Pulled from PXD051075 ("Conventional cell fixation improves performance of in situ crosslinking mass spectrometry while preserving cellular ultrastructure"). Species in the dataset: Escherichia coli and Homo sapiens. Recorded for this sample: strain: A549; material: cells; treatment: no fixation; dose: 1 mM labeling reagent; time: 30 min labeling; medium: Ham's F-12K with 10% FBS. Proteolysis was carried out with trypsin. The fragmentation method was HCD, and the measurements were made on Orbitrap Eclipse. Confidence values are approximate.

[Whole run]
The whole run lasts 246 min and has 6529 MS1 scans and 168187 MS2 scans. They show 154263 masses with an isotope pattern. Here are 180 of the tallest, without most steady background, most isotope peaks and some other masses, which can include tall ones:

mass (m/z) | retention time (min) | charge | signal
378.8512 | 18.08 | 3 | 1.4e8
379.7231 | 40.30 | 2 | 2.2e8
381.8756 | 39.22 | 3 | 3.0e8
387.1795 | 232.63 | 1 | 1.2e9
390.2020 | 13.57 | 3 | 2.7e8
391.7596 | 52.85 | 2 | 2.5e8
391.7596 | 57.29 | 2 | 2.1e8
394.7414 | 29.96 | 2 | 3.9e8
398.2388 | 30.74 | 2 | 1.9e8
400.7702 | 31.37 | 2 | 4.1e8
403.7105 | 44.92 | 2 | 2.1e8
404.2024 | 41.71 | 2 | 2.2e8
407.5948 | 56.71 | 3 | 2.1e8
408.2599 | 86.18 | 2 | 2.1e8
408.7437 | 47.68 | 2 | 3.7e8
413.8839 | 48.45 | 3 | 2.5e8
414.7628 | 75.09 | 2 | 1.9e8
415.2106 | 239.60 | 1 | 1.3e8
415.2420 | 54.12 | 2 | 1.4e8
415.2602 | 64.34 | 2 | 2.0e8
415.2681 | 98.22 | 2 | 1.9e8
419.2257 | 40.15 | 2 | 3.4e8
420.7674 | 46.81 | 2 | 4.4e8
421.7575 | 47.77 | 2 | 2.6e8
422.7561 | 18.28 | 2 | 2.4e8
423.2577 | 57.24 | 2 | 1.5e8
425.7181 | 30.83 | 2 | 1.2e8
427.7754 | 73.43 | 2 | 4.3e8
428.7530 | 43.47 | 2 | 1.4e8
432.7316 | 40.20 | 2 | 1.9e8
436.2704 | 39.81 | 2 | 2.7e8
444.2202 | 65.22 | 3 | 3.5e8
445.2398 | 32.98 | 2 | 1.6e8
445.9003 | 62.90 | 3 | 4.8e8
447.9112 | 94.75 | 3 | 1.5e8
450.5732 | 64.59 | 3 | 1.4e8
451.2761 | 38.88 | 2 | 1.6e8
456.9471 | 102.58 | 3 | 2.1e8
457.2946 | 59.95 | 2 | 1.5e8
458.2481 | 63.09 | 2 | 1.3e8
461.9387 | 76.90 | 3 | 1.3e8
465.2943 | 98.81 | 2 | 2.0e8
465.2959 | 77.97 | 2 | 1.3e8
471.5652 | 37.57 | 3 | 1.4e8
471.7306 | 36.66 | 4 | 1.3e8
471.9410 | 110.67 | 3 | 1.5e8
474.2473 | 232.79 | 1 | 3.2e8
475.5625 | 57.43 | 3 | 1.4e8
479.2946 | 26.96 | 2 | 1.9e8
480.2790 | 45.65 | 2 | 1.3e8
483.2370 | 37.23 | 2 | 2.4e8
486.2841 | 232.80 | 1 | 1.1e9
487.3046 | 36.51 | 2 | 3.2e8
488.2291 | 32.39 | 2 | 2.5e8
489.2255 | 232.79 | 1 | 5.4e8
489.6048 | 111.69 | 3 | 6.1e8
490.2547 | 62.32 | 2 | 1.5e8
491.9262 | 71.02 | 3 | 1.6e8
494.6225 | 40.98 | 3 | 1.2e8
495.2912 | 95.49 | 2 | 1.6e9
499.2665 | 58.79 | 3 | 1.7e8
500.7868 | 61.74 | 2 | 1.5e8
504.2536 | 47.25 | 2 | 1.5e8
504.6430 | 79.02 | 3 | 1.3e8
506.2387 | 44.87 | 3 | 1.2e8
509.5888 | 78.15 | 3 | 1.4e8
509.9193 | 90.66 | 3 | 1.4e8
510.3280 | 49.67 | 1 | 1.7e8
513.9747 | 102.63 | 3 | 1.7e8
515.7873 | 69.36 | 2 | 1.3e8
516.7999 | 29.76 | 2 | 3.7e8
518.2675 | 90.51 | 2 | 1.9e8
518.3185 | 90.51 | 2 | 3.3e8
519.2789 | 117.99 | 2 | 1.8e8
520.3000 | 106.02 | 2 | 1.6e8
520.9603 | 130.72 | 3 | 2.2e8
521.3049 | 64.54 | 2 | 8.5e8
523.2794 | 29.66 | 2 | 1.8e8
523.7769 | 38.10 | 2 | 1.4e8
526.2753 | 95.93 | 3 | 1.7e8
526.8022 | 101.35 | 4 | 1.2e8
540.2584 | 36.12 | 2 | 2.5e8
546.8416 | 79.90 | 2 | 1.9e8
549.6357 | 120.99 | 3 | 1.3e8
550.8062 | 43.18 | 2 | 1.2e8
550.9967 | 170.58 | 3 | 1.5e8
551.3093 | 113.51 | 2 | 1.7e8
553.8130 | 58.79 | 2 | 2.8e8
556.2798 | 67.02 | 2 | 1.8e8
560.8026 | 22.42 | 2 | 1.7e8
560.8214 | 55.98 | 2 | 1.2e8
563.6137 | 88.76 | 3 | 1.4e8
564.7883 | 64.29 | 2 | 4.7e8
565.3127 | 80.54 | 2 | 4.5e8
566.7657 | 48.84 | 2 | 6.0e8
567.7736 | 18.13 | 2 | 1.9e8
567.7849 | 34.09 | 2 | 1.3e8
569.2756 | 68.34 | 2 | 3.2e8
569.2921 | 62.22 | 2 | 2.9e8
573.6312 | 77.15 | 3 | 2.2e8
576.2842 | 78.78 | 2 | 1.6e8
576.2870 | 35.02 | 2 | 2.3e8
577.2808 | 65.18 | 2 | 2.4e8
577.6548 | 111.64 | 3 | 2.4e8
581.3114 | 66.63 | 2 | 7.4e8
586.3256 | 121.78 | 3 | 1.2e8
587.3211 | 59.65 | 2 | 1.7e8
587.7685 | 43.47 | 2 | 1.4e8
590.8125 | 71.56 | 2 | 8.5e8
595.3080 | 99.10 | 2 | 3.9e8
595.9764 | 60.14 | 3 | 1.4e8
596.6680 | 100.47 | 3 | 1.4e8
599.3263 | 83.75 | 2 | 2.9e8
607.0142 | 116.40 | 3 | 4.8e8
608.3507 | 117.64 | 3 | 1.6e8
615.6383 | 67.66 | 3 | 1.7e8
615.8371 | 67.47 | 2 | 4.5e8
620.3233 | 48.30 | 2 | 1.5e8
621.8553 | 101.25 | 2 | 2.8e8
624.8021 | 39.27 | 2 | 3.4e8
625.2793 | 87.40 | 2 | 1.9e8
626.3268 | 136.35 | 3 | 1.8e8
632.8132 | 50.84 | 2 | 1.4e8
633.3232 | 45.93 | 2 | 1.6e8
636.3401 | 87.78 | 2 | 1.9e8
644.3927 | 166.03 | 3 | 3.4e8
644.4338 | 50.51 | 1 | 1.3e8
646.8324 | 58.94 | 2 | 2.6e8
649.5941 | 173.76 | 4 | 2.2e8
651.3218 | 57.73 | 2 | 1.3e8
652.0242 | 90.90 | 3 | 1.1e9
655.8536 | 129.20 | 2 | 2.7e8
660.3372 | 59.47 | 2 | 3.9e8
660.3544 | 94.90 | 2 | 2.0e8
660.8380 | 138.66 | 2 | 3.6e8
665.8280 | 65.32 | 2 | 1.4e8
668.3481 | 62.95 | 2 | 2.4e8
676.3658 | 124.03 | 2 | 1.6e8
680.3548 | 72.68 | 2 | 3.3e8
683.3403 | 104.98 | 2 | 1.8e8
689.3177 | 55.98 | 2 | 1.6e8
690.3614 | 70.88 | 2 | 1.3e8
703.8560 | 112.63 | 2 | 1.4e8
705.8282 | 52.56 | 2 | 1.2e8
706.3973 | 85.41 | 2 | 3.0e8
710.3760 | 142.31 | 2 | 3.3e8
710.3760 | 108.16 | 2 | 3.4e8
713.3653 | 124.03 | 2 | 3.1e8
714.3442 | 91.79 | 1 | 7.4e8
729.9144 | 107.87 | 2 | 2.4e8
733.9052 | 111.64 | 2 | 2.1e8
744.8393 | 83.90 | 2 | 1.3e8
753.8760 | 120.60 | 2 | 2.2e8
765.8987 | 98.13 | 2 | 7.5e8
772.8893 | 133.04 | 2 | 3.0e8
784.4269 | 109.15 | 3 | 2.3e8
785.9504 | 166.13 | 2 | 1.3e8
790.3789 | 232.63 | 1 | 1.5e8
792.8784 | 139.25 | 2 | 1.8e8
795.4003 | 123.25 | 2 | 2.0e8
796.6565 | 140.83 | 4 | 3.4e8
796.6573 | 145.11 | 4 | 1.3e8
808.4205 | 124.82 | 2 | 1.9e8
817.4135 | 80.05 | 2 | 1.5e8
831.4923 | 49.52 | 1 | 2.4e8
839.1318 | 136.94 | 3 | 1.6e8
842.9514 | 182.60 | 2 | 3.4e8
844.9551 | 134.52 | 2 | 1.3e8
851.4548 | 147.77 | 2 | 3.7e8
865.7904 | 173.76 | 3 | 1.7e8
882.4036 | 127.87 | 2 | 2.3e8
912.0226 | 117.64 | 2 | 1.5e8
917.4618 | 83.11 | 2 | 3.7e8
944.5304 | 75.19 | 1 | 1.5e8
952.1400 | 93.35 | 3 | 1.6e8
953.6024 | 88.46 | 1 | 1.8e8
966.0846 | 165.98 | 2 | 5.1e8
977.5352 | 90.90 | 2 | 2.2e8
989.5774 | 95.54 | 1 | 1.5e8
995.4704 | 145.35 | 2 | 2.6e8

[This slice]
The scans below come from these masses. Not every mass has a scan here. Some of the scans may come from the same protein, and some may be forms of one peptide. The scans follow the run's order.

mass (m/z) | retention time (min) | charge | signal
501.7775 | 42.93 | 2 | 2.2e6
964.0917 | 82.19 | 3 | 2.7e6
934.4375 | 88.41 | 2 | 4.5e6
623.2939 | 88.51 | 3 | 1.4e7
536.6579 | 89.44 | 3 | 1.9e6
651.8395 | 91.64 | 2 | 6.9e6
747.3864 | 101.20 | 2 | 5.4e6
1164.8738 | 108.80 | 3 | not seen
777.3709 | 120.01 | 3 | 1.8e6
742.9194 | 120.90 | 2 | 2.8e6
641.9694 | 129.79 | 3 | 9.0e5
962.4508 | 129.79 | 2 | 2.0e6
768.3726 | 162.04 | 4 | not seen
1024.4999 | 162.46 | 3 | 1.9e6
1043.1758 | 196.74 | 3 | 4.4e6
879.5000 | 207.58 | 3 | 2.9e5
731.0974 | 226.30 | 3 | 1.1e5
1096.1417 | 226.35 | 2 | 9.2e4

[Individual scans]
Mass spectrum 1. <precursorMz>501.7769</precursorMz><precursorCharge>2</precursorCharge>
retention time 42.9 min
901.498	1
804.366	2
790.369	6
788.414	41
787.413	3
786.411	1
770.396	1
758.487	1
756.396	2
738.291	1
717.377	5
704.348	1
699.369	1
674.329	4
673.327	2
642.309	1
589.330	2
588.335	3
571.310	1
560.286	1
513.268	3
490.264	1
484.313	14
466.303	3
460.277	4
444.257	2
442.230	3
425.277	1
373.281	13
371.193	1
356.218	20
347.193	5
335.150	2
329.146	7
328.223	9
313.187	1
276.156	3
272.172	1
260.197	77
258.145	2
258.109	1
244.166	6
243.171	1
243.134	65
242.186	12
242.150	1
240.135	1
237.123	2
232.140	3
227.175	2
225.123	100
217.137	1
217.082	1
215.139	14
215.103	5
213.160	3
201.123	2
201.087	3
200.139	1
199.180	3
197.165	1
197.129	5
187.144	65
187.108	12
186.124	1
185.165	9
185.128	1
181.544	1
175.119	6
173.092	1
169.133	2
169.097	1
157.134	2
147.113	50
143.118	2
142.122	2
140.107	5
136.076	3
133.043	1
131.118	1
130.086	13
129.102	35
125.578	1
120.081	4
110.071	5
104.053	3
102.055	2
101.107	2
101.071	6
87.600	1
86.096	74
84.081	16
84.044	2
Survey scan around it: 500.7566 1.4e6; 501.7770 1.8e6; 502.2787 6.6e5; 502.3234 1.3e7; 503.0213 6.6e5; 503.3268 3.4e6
Peak annotations:
84.044: immonium E-18
84.081: immonium K-17
86.096: immonium L/I
101.071: immonium Q
101.107: immonium K
102.055: immonium E
129.102: y1-18
130.086: y1-17
147.113: y1
187.144: a2
197.129: b2-18
215.139: b2
258.145: y2-18
276.156: y2
313.187: int. QLA
329.146: int. AEQ
347.193: y3
371.193: int. EQL
460.277: y4
571.310: y5-17
588.335: y5
699.369: y6-18
717.377: y6
788.414: y7
901.498: y8
What it could be:
1. TIAEQLAEK (confidence 99%)
Protein: Probable ATP-dependent RNA helicase DDX46 (DDX46, Q7L014)
Likely co-fragmented peptide: DVLNDTAPR, 2+, precursor 500.76. Ions: y1 175.119, b2 215.103, y2 272.172, b4 442.230, y4 444.257, y6 673.327, y7 786.411

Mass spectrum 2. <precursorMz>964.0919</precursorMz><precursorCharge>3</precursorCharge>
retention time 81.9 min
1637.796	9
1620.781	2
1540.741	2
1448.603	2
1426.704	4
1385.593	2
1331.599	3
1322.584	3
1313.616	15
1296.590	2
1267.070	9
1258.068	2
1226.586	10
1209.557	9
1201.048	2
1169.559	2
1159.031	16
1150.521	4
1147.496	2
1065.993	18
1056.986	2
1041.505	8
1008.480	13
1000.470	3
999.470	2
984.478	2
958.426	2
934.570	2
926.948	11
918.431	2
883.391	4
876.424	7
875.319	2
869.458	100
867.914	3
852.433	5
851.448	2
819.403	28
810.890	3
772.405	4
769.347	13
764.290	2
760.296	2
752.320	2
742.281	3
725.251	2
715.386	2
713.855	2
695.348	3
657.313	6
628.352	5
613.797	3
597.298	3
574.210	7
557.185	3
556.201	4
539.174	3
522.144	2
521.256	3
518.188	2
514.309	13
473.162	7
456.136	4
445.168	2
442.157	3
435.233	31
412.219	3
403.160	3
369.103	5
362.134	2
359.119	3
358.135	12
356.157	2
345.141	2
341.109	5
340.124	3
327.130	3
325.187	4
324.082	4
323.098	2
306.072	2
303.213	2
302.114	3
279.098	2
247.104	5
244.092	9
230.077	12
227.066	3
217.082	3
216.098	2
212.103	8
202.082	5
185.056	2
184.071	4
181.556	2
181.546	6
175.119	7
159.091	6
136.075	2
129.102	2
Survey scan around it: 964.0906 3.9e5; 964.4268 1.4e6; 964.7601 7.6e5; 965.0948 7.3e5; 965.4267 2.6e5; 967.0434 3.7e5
Peak annotations:
136.075: immonium Y
159.091: immonium W
175.119: y1
202.082: a2
212.103: int. NP
216.098: int. TN
217.082: int. DT
230.077: b2
244.092: int. DQ
279.098: int. DY
302.114: int. WD
303.213: y2
325.187: int. PNL
327.130: int. GDPG
340.124: b3-18
341.109: b3-17
345.141: int. QDT
356.157: int. PGSN
358.135: b3
359.119: int. DQD
403.160: int. DTW
412.219: int. PNLS
435.233: y8^2+
445.168: a4
456.136: b4-17
473.162: b4
514.309: y4
518.188: int. DTWD
521.256: y10^2+
556.201: b5-18
557.185: b5-17
574.210: b5
597.298: int. PNLSGQ
613.797: y12^2+
628.352: y5
657.313: y13^2+
713.855: y14^2+
715.386: y6
742.281: b6-18
760.296: b6
772.405: y7
810.890: y16-17^2+
819.403: y16^2+
851.448: y8-18
852.433: y8-17
867.914: y17-17^2+
869.458: y8
875.319: b7
876.424: y17^2+
918.431: y18-17^2+
926.948: y18^2+
984.478: y9
999.470: y19-18^2+
1008.480: y19^2+
1041.505: y10
1056.986: y20-18^2+
1065.993: y20^2+
1150.521: y21-17^2+
1159.031: y21^2+
1169.559: y11
1201.048: y22-17^2+
1209.557: y22^2+
1226.586: y12
1258.068: y23-18^2+
1267.070: y23^2+
1296.590: y13-17
1313.616: y13
1322.584: y24-17^2+
1426.704: y14
1540.741: y15
1620.781: y16-17
1637.796: y16
What it could be:
1. NDQDTWDYTNPNLSGQGDPGSNPNKR (confidence 99%)
Protein: Heterogeneous nuclear ribonucleoprotein L (HNRNPL, P14866)

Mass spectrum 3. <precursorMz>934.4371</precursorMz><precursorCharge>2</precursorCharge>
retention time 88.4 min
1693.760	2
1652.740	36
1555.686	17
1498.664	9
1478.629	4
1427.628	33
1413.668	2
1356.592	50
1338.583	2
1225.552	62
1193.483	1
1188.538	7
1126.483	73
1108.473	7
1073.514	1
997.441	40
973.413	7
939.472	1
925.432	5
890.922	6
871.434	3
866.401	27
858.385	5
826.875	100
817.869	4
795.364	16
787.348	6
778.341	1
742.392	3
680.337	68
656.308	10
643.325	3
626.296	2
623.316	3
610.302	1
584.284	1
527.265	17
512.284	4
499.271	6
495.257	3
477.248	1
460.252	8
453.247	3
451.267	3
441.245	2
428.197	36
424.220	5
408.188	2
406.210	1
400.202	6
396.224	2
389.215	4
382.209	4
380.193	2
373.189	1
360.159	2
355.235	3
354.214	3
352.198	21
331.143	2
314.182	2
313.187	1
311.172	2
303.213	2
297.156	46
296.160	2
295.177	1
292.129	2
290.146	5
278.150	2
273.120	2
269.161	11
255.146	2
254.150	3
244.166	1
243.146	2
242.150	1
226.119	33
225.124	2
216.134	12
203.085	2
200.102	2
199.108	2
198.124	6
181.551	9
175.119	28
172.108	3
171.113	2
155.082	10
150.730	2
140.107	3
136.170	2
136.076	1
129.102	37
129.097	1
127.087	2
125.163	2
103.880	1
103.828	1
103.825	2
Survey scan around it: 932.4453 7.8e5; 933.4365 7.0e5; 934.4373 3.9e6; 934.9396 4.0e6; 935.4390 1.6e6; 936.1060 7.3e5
Peak annotations:
127.087: int. PG-28
136.076: immonium Y
155.082: int. PG
171.113: int. AV
175.119: y1
198.124: b2-18
199.108: b2-17
200.102: int. GAA
203.085: int. AM
216.134: b2
226.119: int. PGA
273.120: y2-17
290.146: y2
292.129: int. GYA
295.177: b3-18
296.160: b3-17
297.156: int. PGAA
313.187: b3
331.143: int. GAAM
352.198: b4-18
354.214: int. KPGA
360.159: int. MVE
373.189: int. AAMV
389.215: y3
424.220: b5-17
428.197: int. PGAAM
441.245: b5
460.252: y4
495.257: b6-17
512.284: b6
527.265: int. PGAAMV
623.316: y5
626.296: b7-17
643.325: b7
680.337: y6
742.392: b8
778.341: y15^2+
795.364: y7
817.869: y16-18^2+
826.875: y16^2+
866.401: y8
871.434: b9
890.922: y17^2+
925.432: precursor-18^2+
997.441: y9
1073.514: b11
1108.473: y10-18
1126.483: y10
1188.538: b12
1225.552: y11
1338.583: y12-18
1356.592: y12
1427.628: y13
1498.664: y14
1555.686: y15
1652.740: y16
1693.760: b17
What it could be:
1. SKPGAAMVEMADGYAVDR (confidence 99%)
Protein: Heterogeneous nuclear ribonucleoprotein L (HNRNPL, P14866)

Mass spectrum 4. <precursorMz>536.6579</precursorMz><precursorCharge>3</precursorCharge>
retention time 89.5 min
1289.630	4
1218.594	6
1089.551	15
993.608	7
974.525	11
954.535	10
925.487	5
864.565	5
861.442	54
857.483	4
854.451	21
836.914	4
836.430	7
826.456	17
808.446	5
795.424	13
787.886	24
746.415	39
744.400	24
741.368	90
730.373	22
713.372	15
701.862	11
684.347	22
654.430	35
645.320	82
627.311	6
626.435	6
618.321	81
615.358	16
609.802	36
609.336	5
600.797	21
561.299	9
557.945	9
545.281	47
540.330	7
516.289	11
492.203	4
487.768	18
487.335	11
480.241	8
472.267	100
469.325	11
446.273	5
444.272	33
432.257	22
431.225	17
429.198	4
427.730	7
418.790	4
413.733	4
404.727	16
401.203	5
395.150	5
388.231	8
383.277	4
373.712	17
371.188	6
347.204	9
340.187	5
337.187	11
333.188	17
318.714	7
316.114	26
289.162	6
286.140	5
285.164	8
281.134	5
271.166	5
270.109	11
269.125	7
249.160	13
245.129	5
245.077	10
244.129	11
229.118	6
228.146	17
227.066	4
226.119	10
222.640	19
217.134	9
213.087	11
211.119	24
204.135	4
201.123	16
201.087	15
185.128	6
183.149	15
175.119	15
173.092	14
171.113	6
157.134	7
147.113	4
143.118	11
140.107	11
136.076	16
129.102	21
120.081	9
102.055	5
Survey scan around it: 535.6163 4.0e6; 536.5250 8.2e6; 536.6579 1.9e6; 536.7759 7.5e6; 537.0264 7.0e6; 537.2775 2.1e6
Peak annotations:
102.055: immonium E
175.119: y1
289.162: y3
318.714: b5-18^2+
383.277: b3
388.231: y4
516.289: y5
615.358: y6
626.435: a5
654.430: b5
744.400: y7
857.483: y8
864.565: b7
954.535: y9
993.608: b8
What it could be:
1. RILSK[Propionyl]PIEVQVGGR (confidence 35%)
2. another sequence or form (confidence 65%)
Protein: Probable ATP-dependent RNA helicase DDX46 (DDX46, Q7L014), if the peptide is right

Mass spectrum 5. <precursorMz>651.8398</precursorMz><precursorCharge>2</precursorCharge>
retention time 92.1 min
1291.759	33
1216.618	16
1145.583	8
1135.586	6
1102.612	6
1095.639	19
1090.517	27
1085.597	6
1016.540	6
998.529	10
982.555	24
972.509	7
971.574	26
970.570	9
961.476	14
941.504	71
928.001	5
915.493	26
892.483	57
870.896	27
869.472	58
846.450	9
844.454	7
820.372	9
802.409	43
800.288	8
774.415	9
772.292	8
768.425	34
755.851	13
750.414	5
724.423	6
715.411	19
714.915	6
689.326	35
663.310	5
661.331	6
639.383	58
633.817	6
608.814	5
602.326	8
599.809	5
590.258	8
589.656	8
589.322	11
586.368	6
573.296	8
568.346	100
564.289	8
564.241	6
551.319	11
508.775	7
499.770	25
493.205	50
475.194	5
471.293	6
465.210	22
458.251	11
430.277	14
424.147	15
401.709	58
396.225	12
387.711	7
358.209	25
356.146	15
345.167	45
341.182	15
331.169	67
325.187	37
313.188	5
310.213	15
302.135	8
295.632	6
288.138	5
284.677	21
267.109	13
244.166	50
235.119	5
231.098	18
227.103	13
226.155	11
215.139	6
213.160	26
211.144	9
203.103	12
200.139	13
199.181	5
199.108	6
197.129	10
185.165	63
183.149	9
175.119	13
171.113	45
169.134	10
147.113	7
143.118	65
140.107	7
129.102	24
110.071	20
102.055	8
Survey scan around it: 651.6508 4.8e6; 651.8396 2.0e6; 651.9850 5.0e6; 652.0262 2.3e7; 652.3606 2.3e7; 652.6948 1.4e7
Peak annotations:
102.055: immonium E
175.119: y1
185.165: a2
213.160: b2
358.209: y5^2+
586.368: y4
715.411: y5
846.450: y6
961.476: y7
1090.517: y8
What it could be:
1. LVEDMENK[Propionyl]IR (confidence 40%)
2. another sequence or form (confidence 60%)
Protein: F-actin-capping protein subunit beta (CAPZB, P47756), if the peptide is right

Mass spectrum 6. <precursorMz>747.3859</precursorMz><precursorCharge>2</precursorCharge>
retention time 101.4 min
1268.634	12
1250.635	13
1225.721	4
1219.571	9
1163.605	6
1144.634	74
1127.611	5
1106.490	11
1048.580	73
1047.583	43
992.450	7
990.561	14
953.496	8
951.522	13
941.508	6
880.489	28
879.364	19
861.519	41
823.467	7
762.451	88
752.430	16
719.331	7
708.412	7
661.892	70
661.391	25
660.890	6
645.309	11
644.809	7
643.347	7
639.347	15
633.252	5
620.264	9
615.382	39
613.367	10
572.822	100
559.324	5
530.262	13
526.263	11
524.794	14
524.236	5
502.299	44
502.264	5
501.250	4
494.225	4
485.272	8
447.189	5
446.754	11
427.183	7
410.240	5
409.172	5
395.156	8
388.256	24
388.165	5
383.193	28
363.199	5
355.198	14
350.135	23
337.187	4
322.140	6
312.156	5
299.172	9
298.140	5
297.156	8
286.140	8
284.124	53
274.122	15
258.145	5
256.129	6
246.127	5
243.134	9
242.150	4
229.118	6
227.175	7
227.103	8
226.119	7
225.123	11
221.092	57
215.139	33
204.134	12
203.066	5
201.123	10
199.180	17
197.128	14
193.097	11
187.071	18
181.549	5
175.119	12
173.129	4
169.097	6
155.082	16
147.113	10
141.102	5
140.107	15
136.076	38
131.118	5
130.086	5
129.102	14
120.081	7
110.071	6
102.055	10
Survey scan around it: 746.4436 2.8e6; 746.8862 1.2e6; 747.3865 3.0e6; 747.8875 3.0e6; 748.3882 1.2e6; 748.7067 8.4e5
Peak annotations: -
What it could be: no confident match
Part of the spectrum fits: ELSDPAGAIIYTSR, 2+, precursor 746.89. Ions: y1 175.119, b2 243.134, y3 363.199, y4 526.263, y5 639.347, y6 752.430, y7 823.467, y8 880.489, y9 951.522, y10 1048.580, y11 1163.605, y12 1250.635

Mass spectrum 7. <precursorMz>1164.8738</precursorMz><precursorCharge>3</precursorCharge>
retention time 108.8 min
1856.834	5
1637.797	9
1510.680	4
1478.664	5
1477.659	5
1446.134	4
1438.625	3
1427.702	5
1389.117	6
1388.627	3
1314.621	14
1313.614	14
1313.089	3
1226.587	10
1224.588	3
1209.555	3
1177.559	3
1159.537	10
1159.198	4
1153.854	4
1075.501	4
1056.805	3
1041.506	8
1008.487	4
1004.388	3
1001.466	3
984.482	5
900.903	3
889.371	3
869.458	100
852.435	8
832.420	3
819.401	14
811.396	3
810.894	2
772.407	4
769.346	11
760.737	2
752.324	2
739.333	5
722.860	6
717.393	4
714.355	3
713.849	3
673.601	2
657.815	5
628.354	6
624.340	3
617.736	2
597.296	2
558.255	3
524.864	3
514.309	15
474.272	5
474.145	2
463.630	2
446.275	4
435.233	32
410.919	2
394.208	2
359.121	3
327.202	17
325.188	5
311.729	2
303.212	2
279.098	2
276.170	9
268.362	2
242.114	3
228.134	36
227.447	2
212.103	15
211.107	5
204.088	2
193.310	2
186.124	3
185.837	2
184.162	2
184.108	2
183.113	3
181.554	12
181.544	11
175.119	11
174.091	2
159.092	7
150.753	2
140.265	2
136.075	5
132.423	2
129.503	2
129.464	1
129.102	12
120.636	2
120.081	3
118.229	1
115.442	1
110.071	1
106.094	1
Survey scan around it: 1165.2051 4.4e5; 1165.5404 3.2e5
Against scan 2, this peptide measures about 602.35 Da heavier. The peaks in common include scan 2's y10, y12, y13, y14^2+, y16, y16^2+, y19^2+ and y22^2+. Moved by the same mass: that scan's b2 to 832.420 (b7 here), b4 to 1075.501 (b9 here), b7 to 1477.659 (b12 here).
Peak annotations:
120.081: immonium F
136.075: immonium Y
159.092: immonium W
175.119: y1
184.108: int. NP-28
211.107: b2-17
212.103: int. NP
228.134: b2
242.114: int. PGS
276.170: int. FK
279.098: int. DY
303.212: y2
325.188: int. PNL
327.202: b3
359.121: int. N[Deamidated]DQ
435.233: y8^2+
446.275: a4
474.145: int. N[Deamidated]DQD
474.272: b4
514.309: y4
597.296: int. PNLSGQ
628.354: y5
713.849: y14^2+
714.355: y14^2+ iso1
717.393: b6
739.333: b12^2+
772.407: y7
810.894: y16-17^2+
811.396: y16-17^2+ iso1
819.401: y16^2+
832.420: b7
852.435: y8-17
869.458: y8
984.482: y9
1008.487: y19^2+
1041.506: y10
1075.501: b9
1159.198: precursor-17^3+
1159.537: b10-17
1209.555: y22^2+
1226.587: y12
1313.614: y13
1314.621: y13 iso1
1446.134: y26^2+
1477.659: b12
1478.664: b12 iso1
1637.797: y16
What it could be:
1. LNVFKN[Deamidated]DQDTWDYTNPNLSGQGDPGSNPNKR (confidence 99%)
Protein: Heterogeneous nuclear ribonucleoprotein L (HNRNPL, P14866)

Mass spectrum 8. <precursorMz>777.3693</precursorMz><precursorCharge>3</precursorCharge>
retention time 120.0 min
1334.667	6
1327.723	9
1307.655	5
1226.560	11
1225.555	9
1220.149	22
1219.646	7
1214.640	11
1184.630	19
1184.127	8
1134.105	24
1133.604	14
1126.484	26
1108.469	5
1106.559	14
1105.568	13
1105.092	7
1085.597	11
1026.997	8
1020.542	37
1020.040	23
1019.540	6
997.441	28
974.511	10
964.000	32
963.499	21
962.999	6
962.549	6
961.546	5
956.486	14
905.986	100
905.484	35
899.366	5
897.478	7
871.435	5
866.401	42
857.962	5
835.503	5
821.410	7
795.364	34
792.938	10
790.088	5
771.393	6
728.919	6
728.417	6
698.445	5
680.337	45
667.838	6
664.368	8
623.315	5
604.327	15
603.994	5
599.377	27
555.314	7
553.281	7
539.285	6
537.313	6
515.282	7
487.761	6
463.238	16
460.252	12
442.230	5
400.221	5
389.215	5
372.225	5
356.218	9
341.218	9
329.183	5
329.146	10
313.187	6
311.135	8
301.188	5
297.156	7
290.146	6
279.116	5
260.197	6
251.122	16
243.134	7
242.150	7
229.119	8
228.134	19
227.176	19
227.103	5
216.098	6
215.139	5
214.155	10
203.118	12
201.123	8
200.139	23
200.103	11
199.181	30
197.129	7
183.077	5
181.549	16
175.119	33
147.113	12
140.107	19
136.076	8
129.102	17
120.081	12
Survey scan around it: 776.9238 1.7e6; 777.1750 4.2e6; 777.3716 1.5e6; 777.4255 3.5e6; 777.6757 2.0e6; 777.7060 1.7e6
Compared with scan 3, the neutral mass is about 462.23 Da heavier. The peaks in common include that scan's y4, y5, y6, y7, y8, y9, y10 and y11. Moved by the same mass: scan 3's b6 to 974.511 (b9 here).
Peak annotations:
120.081: immonium F
136.076: immonium Y
175.119: y1
200.103: int. GAA
251.122: a2
279.116: b2
290.146: y2
297.156: int. PGAA
313.187: int. SKP
389.215: y3
460.252: y4
463.238: b3
487.761: b9^2+
553.281: b10^2+
623.315: y5
680.337: y6
795.364: y7
866.401: y8
974.511: b9
997.441: y9
1108.469: y10-18
1126.484: y10
1225.555: y11
1226.560: y11 iso1
What it could be:
1. FMK[Propionyl]SKPGAAMVEMADGYAVDR (confidence 85%)
2. FMKSK[Propionyl]PGAAMVEMADGYAVDR (confidence 5%)
Protein: Heterogeneous nuclear ribonucleoprotein L (HNRNPL, P14866)

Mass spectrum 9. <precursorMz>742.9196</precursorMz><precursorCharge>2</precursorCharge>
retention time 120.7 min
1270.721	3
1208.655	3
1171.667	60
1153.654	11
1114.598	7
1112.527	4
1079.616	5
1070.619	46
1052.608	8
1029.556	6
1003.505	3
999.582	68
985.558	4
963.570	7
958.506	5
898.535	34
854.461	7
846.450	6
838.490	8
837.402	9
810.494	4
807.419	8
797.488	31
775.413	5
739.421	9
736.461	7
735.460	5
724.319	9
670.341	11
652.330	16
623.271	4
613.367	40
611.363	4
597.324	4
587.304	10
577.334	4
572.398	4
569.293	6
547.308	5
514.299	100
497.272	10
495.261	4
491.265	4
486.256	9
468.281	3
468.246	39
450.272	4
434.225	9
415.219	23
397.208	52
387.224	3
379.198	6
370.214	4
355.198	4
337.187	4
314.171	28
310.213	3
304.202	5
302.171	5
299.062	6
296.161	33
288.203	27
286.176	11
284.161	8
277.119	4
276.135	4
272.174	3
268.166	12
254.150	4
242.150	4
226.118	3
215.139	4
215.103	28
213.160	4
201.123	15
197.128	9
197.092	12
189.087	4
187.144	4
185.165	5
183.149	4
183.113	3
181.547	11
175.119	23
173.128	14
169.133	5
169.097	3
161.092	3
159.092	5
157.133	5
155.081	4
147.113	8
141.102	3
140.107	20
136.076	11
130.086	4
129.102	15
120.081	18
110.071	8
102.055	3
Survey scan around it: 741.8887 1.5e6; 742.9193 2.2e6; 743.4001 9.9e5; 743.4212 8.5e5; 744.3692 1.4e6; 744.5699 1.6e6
Peak annotations: -
What it could be: no peptide assigned

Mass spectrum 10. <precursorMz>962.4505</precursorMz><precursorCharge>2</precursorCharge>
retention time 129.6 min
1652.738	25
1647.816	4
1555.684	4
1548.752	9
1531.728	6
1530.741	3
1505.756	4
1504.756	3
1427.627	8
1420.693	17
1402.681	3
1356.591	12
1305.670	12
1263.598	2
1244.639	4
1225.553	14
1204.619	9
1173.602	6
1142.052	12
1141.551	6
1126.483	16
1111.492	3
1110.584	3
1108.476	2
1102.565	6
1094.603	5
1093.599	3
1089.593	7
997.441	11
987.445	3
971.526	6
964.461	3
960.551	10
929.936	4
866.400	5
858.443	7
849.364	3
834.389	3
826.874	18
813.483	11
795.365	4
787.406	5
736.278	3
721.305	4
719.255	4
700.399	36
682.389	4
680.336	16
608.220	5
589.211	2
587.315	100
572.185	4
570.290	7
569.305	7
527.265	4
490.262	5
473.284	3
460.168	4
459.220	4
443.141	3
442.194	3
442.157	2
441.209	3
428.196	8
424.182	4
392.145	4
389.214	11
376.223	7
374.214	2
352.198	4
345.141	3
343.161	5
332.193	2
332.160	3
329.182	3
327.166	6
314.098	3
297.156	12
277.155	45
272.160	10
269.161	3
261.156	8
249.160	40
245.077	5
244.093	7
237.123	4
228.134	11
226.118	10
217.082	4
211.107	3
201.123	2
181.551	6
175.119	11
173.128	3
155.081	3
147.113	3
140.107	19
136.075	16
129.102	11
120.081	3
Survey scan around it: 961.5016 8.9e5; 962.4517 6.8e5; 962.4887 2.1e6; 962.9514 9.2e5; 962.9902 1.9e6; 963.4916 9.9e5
Relative to scan 3, this peptide measures about 56.03 Da heavier. The peaks in common include that scan's y9, y10, y11, y12, y13, y15, y16 and y16^2+. Moved by the same mass: that scan's b2 to 272.160.
Peak annotations:
136.075: immonium Y
175.119: y1
226.118: int. PGA
244.093: int. ADG
272.160: b2
297.156: int. PGAA
389.214: y3
428.196: int. PGAAM
527.265: int. PGAAMV
680.336: y6
795.365: y7
826.874: y16^2+
866.400: y8
997.441: y9
1108.476: y10-18
1126.483: y10
1225.553: y11
1356.591: y12
1427.627: y13
1555.684: y15
1652.738: y16
What it could be:
1. SK[Propionyl]PGAAMVEMADGYAVDR (confidence 90%)
Protein: Heterogeneous nuclear ribonucleoprotein L (HNRNPL, P14866)

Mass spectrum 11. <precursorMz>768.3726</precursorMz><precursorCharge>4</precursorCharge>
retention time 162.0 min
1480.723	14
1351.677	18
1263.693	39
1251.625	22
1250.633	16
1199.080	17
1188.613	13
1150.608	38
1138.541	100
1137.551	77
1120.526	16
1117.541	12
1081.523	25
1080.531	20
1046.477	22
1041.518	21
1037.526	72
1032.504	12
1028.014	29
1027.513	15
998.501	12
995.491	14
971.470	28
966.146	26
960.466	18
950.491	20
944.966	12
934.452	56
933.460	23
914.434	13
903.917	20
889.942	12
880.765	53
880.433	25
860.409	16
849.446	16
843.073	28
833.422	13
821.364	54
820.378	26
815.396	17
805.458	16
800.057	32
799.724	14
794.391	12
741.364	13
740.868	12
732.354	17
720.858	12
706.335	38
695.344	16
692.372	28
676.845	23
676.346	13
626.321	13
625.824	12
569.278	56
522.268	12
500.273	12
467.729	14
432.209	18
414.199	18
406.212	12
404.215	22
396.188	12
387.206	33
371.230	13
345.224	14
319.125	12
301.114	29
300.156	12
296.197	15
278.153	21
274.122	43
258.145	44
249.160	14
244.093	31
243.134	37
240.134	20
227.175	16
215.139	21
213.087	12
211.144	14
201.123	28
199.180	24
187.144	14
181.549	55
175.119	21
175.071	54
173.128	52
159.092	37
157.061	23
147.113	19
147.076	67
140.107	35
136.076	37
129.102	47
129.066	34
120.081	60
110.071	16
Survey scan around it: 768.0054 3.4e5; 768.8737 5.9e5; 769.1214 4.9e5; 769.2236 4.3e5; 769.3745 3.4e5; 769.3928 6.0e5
Peak annotations:
110.071: immonium H
120.081: immonium F
129.102: y1-18
136.076: immonium Y
147.076: a2
147.113: y1
157.061: b2-18
159.092: immonium W
175.071: b2
240.134: int. SGL-18
244.093: b3-18
258.145: int. SGL
278.153: y2
300.156: int. DAL
301.114: b4-18
319.125: b4
371.230: int. SGLL
404.215: a5
406.212: y3
414.199: b5-18
432.209: b5
569.278: y4
625.824: y10^2+
626.321: y10^2+ iso1
676.346: y11^2+
706.335: y5
732.354: y12-17^2+
740.868: y12^2+
741.364: y12^2+ iso1
799.724: y20^3+
800.057: y20^3+ iso1
820.378: y6
860.409: b8
880.433: y22^3+
880.765: y22^3+ iso1
933.460: y7
966.146: y25^3+
1041.518: y18^2+
1080.531: y8
1117.541: b21-17^2+
1120.526: y9-17
1137.551: y9
1199.080: y20^2+
1250.633: y10
1351.677: y11
1480.723: y12
What it could be:
1. SSSGLLEWESKSDALETLGFLNHYQMK (confidence 99%)
Protein: Heterogeneous nuclear ribonucleoprotein L (HNRNPL, P14866)
Likely co-fragmented peptide: LC[Carbamidomethyl]LISTFLEDGIR, 2+, precursor 768.91. Ions: y1 175.119, b2 274.122, y3 345.224, b3 387.206, y7 849.446, y8 950.491, y9 1037.526, y10 1150.608, y11 1263.693

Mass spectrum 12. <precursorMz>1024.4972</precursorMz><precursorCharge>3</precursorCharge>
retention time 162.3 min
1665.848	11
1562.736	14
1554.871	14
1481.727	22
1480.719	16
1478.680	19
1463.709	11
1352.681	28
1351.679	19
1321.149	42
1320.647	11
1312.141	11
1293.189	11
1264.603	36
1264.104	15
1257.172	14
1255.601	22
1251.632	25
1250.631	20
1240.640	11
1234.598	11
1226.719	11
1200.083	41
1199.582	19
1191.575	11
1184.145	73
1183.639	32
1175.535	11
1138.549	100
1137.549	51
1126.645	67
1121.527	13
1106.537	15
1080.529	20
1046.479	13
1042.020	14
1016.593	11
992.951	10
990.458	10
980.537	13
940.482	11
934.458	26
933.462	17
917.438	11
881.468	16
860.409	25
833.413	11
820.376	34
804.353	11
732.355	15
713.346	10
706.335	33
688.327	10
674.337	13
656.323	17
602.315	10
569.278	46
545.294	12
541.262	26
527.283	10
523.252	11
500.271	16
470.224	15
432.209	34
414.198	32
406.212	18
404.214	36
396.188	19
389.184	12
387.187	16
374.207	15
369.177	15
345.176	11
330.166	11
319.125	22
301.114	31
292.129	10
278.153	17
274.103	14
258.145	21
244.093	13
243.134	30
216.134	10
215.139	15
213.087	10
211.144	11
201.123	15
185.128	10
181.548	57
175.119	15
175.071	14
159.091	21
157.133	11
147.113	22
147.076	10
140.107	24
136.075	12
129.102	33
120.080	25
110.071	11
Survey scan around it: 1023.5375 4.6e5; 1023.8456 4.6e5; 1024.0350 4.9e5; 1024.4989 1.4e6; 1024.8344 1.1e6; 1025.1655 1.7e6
Peak annotations: -
What it could be: none found

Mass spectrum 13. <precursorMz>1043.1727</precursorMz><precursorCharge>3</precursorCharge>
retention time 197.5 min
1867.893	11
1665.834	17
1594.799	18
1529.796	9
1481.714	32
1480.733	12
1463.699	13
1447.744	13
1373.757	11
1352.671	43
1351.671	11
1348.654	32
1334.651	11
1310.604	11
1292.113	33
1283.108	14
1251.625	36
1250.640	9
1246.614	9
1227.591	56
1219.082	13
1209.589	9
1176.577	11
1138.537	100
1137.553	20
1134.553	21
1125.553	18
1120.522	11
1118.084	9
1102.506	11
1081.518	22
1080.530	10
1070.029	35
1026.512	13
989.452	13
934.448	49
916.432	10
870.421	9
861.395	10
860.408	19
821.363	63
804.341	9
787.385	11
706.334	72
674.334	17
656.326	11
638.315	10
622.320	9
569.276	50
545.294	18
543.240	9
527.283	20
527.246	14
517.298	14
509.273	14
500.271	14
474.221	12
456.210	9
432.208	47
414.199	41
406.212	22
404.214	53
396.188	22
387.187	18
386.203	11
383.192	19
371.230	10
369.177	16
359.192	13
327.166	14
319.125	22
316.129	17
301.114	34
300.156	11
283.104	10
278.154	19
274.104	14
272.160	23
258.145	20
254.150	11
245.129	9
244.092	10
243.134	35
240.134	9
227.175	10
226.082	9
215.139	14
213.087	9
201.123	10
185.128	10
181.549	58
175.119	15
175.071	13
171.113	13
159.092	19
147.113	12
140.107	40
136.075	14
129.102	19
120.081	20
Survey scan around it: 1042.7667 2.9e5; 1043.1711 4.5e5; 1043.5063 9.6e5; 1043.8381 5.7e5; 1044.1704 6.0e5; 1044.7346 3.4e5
Peak annotations:
120.081: immonium F
129.102: y1-18
136.075: immonium Y
147.113: y1
159.092: immonium W
171.113: int. GL
175.071: b2
185.128: int. AL
215.139: int. TL
227.175: int. LL
240.134: int. SGL-18
243.134: int. LE
244.092: b3-18
254.150: int. TLG-18
258.145: int. SGL
272.160: int. TLG
278.154: y2
301.114: b4-18
316.129: int. EW
319.125: b4
371.230: int. SGLL
404.214: a5
406.212: y3
414.199: b5-18
432.208: b5
517.298: a6
527.283: b6-18
545.294: b6
569.276: y4
656.326: b7-18
674.334: b7
706.334: y5
860.408: b8
916.432: y7-17
989.452: b9
1026.512: y17^2+
1070.029: y18^2+
1080.530: y8
1120.522: y9-17
1125.553: y19-18^2+
1134.553: y19^2+
1137.553: y9
1219.082: y20-17^2+
1227.591: y20^2+
1250.640: y10
1283.108: y21-18^2+
1292.113: y21^2+
1334.651: y11-17
1348.654: y22^2+
1351.671: y11
1463.699: y12-17
1480.733: y12
What it could be:
1. SSSGLLEWESKSD[Carbamidomethyl]ALETLGFLNHYQMK (confidence 50%)
2. SSSGLLEWESK[Carbamidomethyl]SDALETLGFLNHYQMK (confidence 15%)
3. another sequence or form (confidence 35%)
Protein: Heterogeneous nuclear ribonucleoprotein L (HNRNPL, P14866), if the peptide is right

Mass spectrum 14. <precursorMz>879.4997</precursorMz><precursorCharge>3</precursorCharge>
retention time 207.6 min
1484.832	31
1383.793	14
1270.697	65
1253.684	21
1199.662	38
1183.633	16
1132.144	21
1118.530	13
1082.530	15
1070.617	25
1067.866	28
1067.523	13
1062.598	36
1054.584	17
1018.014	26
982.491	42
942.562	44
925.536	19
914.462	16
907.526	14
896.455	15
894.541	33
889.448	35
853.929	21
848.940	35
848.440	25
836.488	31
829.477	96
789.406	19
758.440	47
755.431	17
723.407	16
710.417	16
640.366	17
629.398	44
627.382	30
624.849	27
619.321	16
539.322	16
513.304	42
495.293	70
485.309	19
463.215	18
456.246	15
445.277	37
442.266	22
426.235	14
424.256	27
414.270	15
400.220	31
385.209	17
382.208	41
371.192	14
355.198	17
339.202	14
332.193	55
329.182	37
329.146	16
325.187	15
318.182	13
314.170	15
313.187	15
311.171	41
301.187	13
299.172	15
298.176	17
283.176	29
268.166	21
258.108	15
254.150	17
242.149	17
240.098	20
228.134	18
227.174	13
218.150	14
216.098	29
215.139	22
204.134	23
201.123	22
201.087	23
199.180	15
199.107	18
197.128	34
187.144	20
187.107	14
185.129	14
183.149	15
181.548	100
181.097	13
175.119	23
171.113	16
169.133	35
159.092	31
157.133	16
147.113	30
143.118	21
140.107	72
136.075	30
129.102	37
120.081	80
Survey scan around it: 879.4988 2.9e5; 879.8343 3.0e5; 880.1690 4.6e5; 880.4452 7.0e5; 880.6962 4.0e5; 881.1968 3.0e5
Peak annotations:
129.102: y1-18
147.113: y1
201.123: y2-17
216.098: b3
218.150: y2
298.176: int. PTV
299.172: int. INA
301.187: a4
311.171: b4-18
313.187: int. QLA
314.170: int. IAE
329.146: int. AEQ
329.182: b4
332.193: y3
371.192: int. EQL
385.209: int. AEK[Propionyl]
414.270: a5
424.256: b5-18
442.266: b5
445.277: y4
456.246: int. PTVSA
485.309: a6
495.293: b6-18
513.304: b6
629.398: y5
640.366: int. PTVSAK[Propionyl]
710.417: b15-18^2+
758.440: y6
829.477: y7
925.536: y8-17
942.562: y8
1062.598: y19^2+
1070.617: y9
1199.662: y10
1253.684: y11-17
1270.697: y11
1383.793: y12
1484.832: y13
What it could be:
1. GGTILAPTVSAK[Propionyl]TIAEQLAEK[Propionyl]INAK (confidence 90%)
Protein: Probable ATP-dependent RNA helicase DDX46 (DDX46, Q7L014)

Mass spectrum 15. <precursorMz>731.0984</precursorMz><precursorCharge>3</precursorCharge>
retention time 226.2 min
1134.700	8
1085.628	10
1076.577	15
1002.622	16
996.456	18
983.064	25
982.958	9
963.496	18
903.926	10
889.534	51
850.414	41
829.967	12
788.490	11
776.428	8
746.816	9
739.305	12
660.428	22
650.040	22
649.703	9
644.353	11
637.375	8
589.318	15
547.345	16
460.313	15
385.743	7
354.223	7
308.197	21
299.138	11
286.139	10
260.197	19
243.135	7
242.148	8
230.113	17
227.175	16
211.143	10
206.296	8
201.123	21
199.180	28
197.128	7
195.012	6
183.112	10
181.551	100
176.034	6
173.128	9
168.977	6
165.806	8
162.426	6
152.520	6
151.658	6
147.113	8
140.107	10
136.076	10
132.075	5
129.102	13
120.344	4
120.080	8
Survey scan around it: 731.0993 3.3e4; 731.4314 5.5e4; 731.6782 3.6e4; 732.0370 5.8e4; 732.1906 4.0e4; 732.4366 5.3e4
Peak annotations:
129.102: y1-18
147.113: y1
199.180: a2
227.175: b2
260.197: y2
286.139: int. AVD
308.197: int. LPP
385.743: y7-18^2+
460.313: y4
547.345: y5
660.428: y6
788.490: y7
889.534: y8
983.064: y18^2+
1002.622: y9
1076.577: b10
What it could be:
1. LLPPLPC[Carbamidomethyl]AVDLLTQLSSILK (confidence 99%)
Protein: HEAT repeat-containing protein 5A (HEATR5A, Q86XA9)

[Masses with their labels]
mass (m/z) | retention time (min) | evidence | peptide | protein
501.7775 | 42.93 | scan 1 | TIAEQLAEK | DDX46
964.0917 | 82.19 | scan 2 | NDQDTWDYTNPNLSGQGDPGSNPNKR | HNRNPL
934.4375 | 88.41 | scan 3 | SKPGAAMVEMADGYAVDR | HNRNPL
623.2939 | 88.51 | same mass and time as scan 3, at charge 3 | SKPGAAMVEMADGYAVDR | HNRNPL
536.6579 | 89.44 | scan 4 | RILSK[Propionyl]PIEVQVGGR (only a guess) | DDX46, if the peptide is right
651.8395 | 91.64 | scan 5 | LVEDMENK[Propionyl]IR (only a guess) | CAPZB, if the peptide is right
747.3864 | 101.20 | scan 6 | unassigned | -
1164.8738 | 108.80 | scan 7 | LNVFKN[Deamidated]DQDTWDYTNPNLSGQGDPGSNPNKR | HNRNPL
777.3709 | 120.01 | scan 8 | FMK[Propionyl]SKPGAAMVEMADGYAVDR (site uncertain) | HNRNPL
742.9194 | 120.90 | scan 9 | unassigned | -
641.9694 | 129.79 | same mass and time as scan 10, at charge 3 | SK[Propionyl]PGAAMVEMADGYAVDR | HNRNPL
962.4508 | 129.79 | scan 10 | SK[Propionyl]PGAAMVEMADGYAVDR | HNRNPL
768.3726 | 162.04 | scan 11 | SSSGLLEWESKSDALETLGFLNHYQMK | HNRNPL
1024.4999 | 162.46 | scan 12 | unassigned | -
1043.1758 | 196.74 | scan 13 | SSSGLLEWESKSD[Carbamidomethyl]ALETLGFLNHYQMK (only a guess) | HNRNPL, if the peptide is right
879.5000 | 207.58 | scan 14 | GGTILAPTVSAK[Propionyl]TIAEQLAEK[Propionyl]INAK | DDX46
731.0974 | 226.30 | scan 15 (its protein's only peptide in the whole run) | LLPPLPC[Carbamidomethyl]AVDLLTQLSSILK | HEATR5A (rests on one peptide)
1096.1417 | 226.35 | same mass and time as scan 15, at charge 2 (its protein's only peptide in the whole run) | LLPPLPC[Carbamidomethyl]AVDLLTQLSSILK | HEATR5A (rests on one peptide)

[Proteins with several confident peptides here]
- Scans 1 and 14: 2 peptides of Probable ATP-dependent RNA helicase DDX46 (DDX46, Q7L014). These scans cover residues 883-907 of its 1031 residues. Scan 4 may belong here too.
- Scans 2, 3, 7, 8, 10 and 11: 5 peptides of Heterogeneous nuclear ribonucleoprotein L (HNRNPL, P14866). These scans cover residues 273-303, 414-434 and 542-568 of its 589 residues. Scan 13 may belong here too.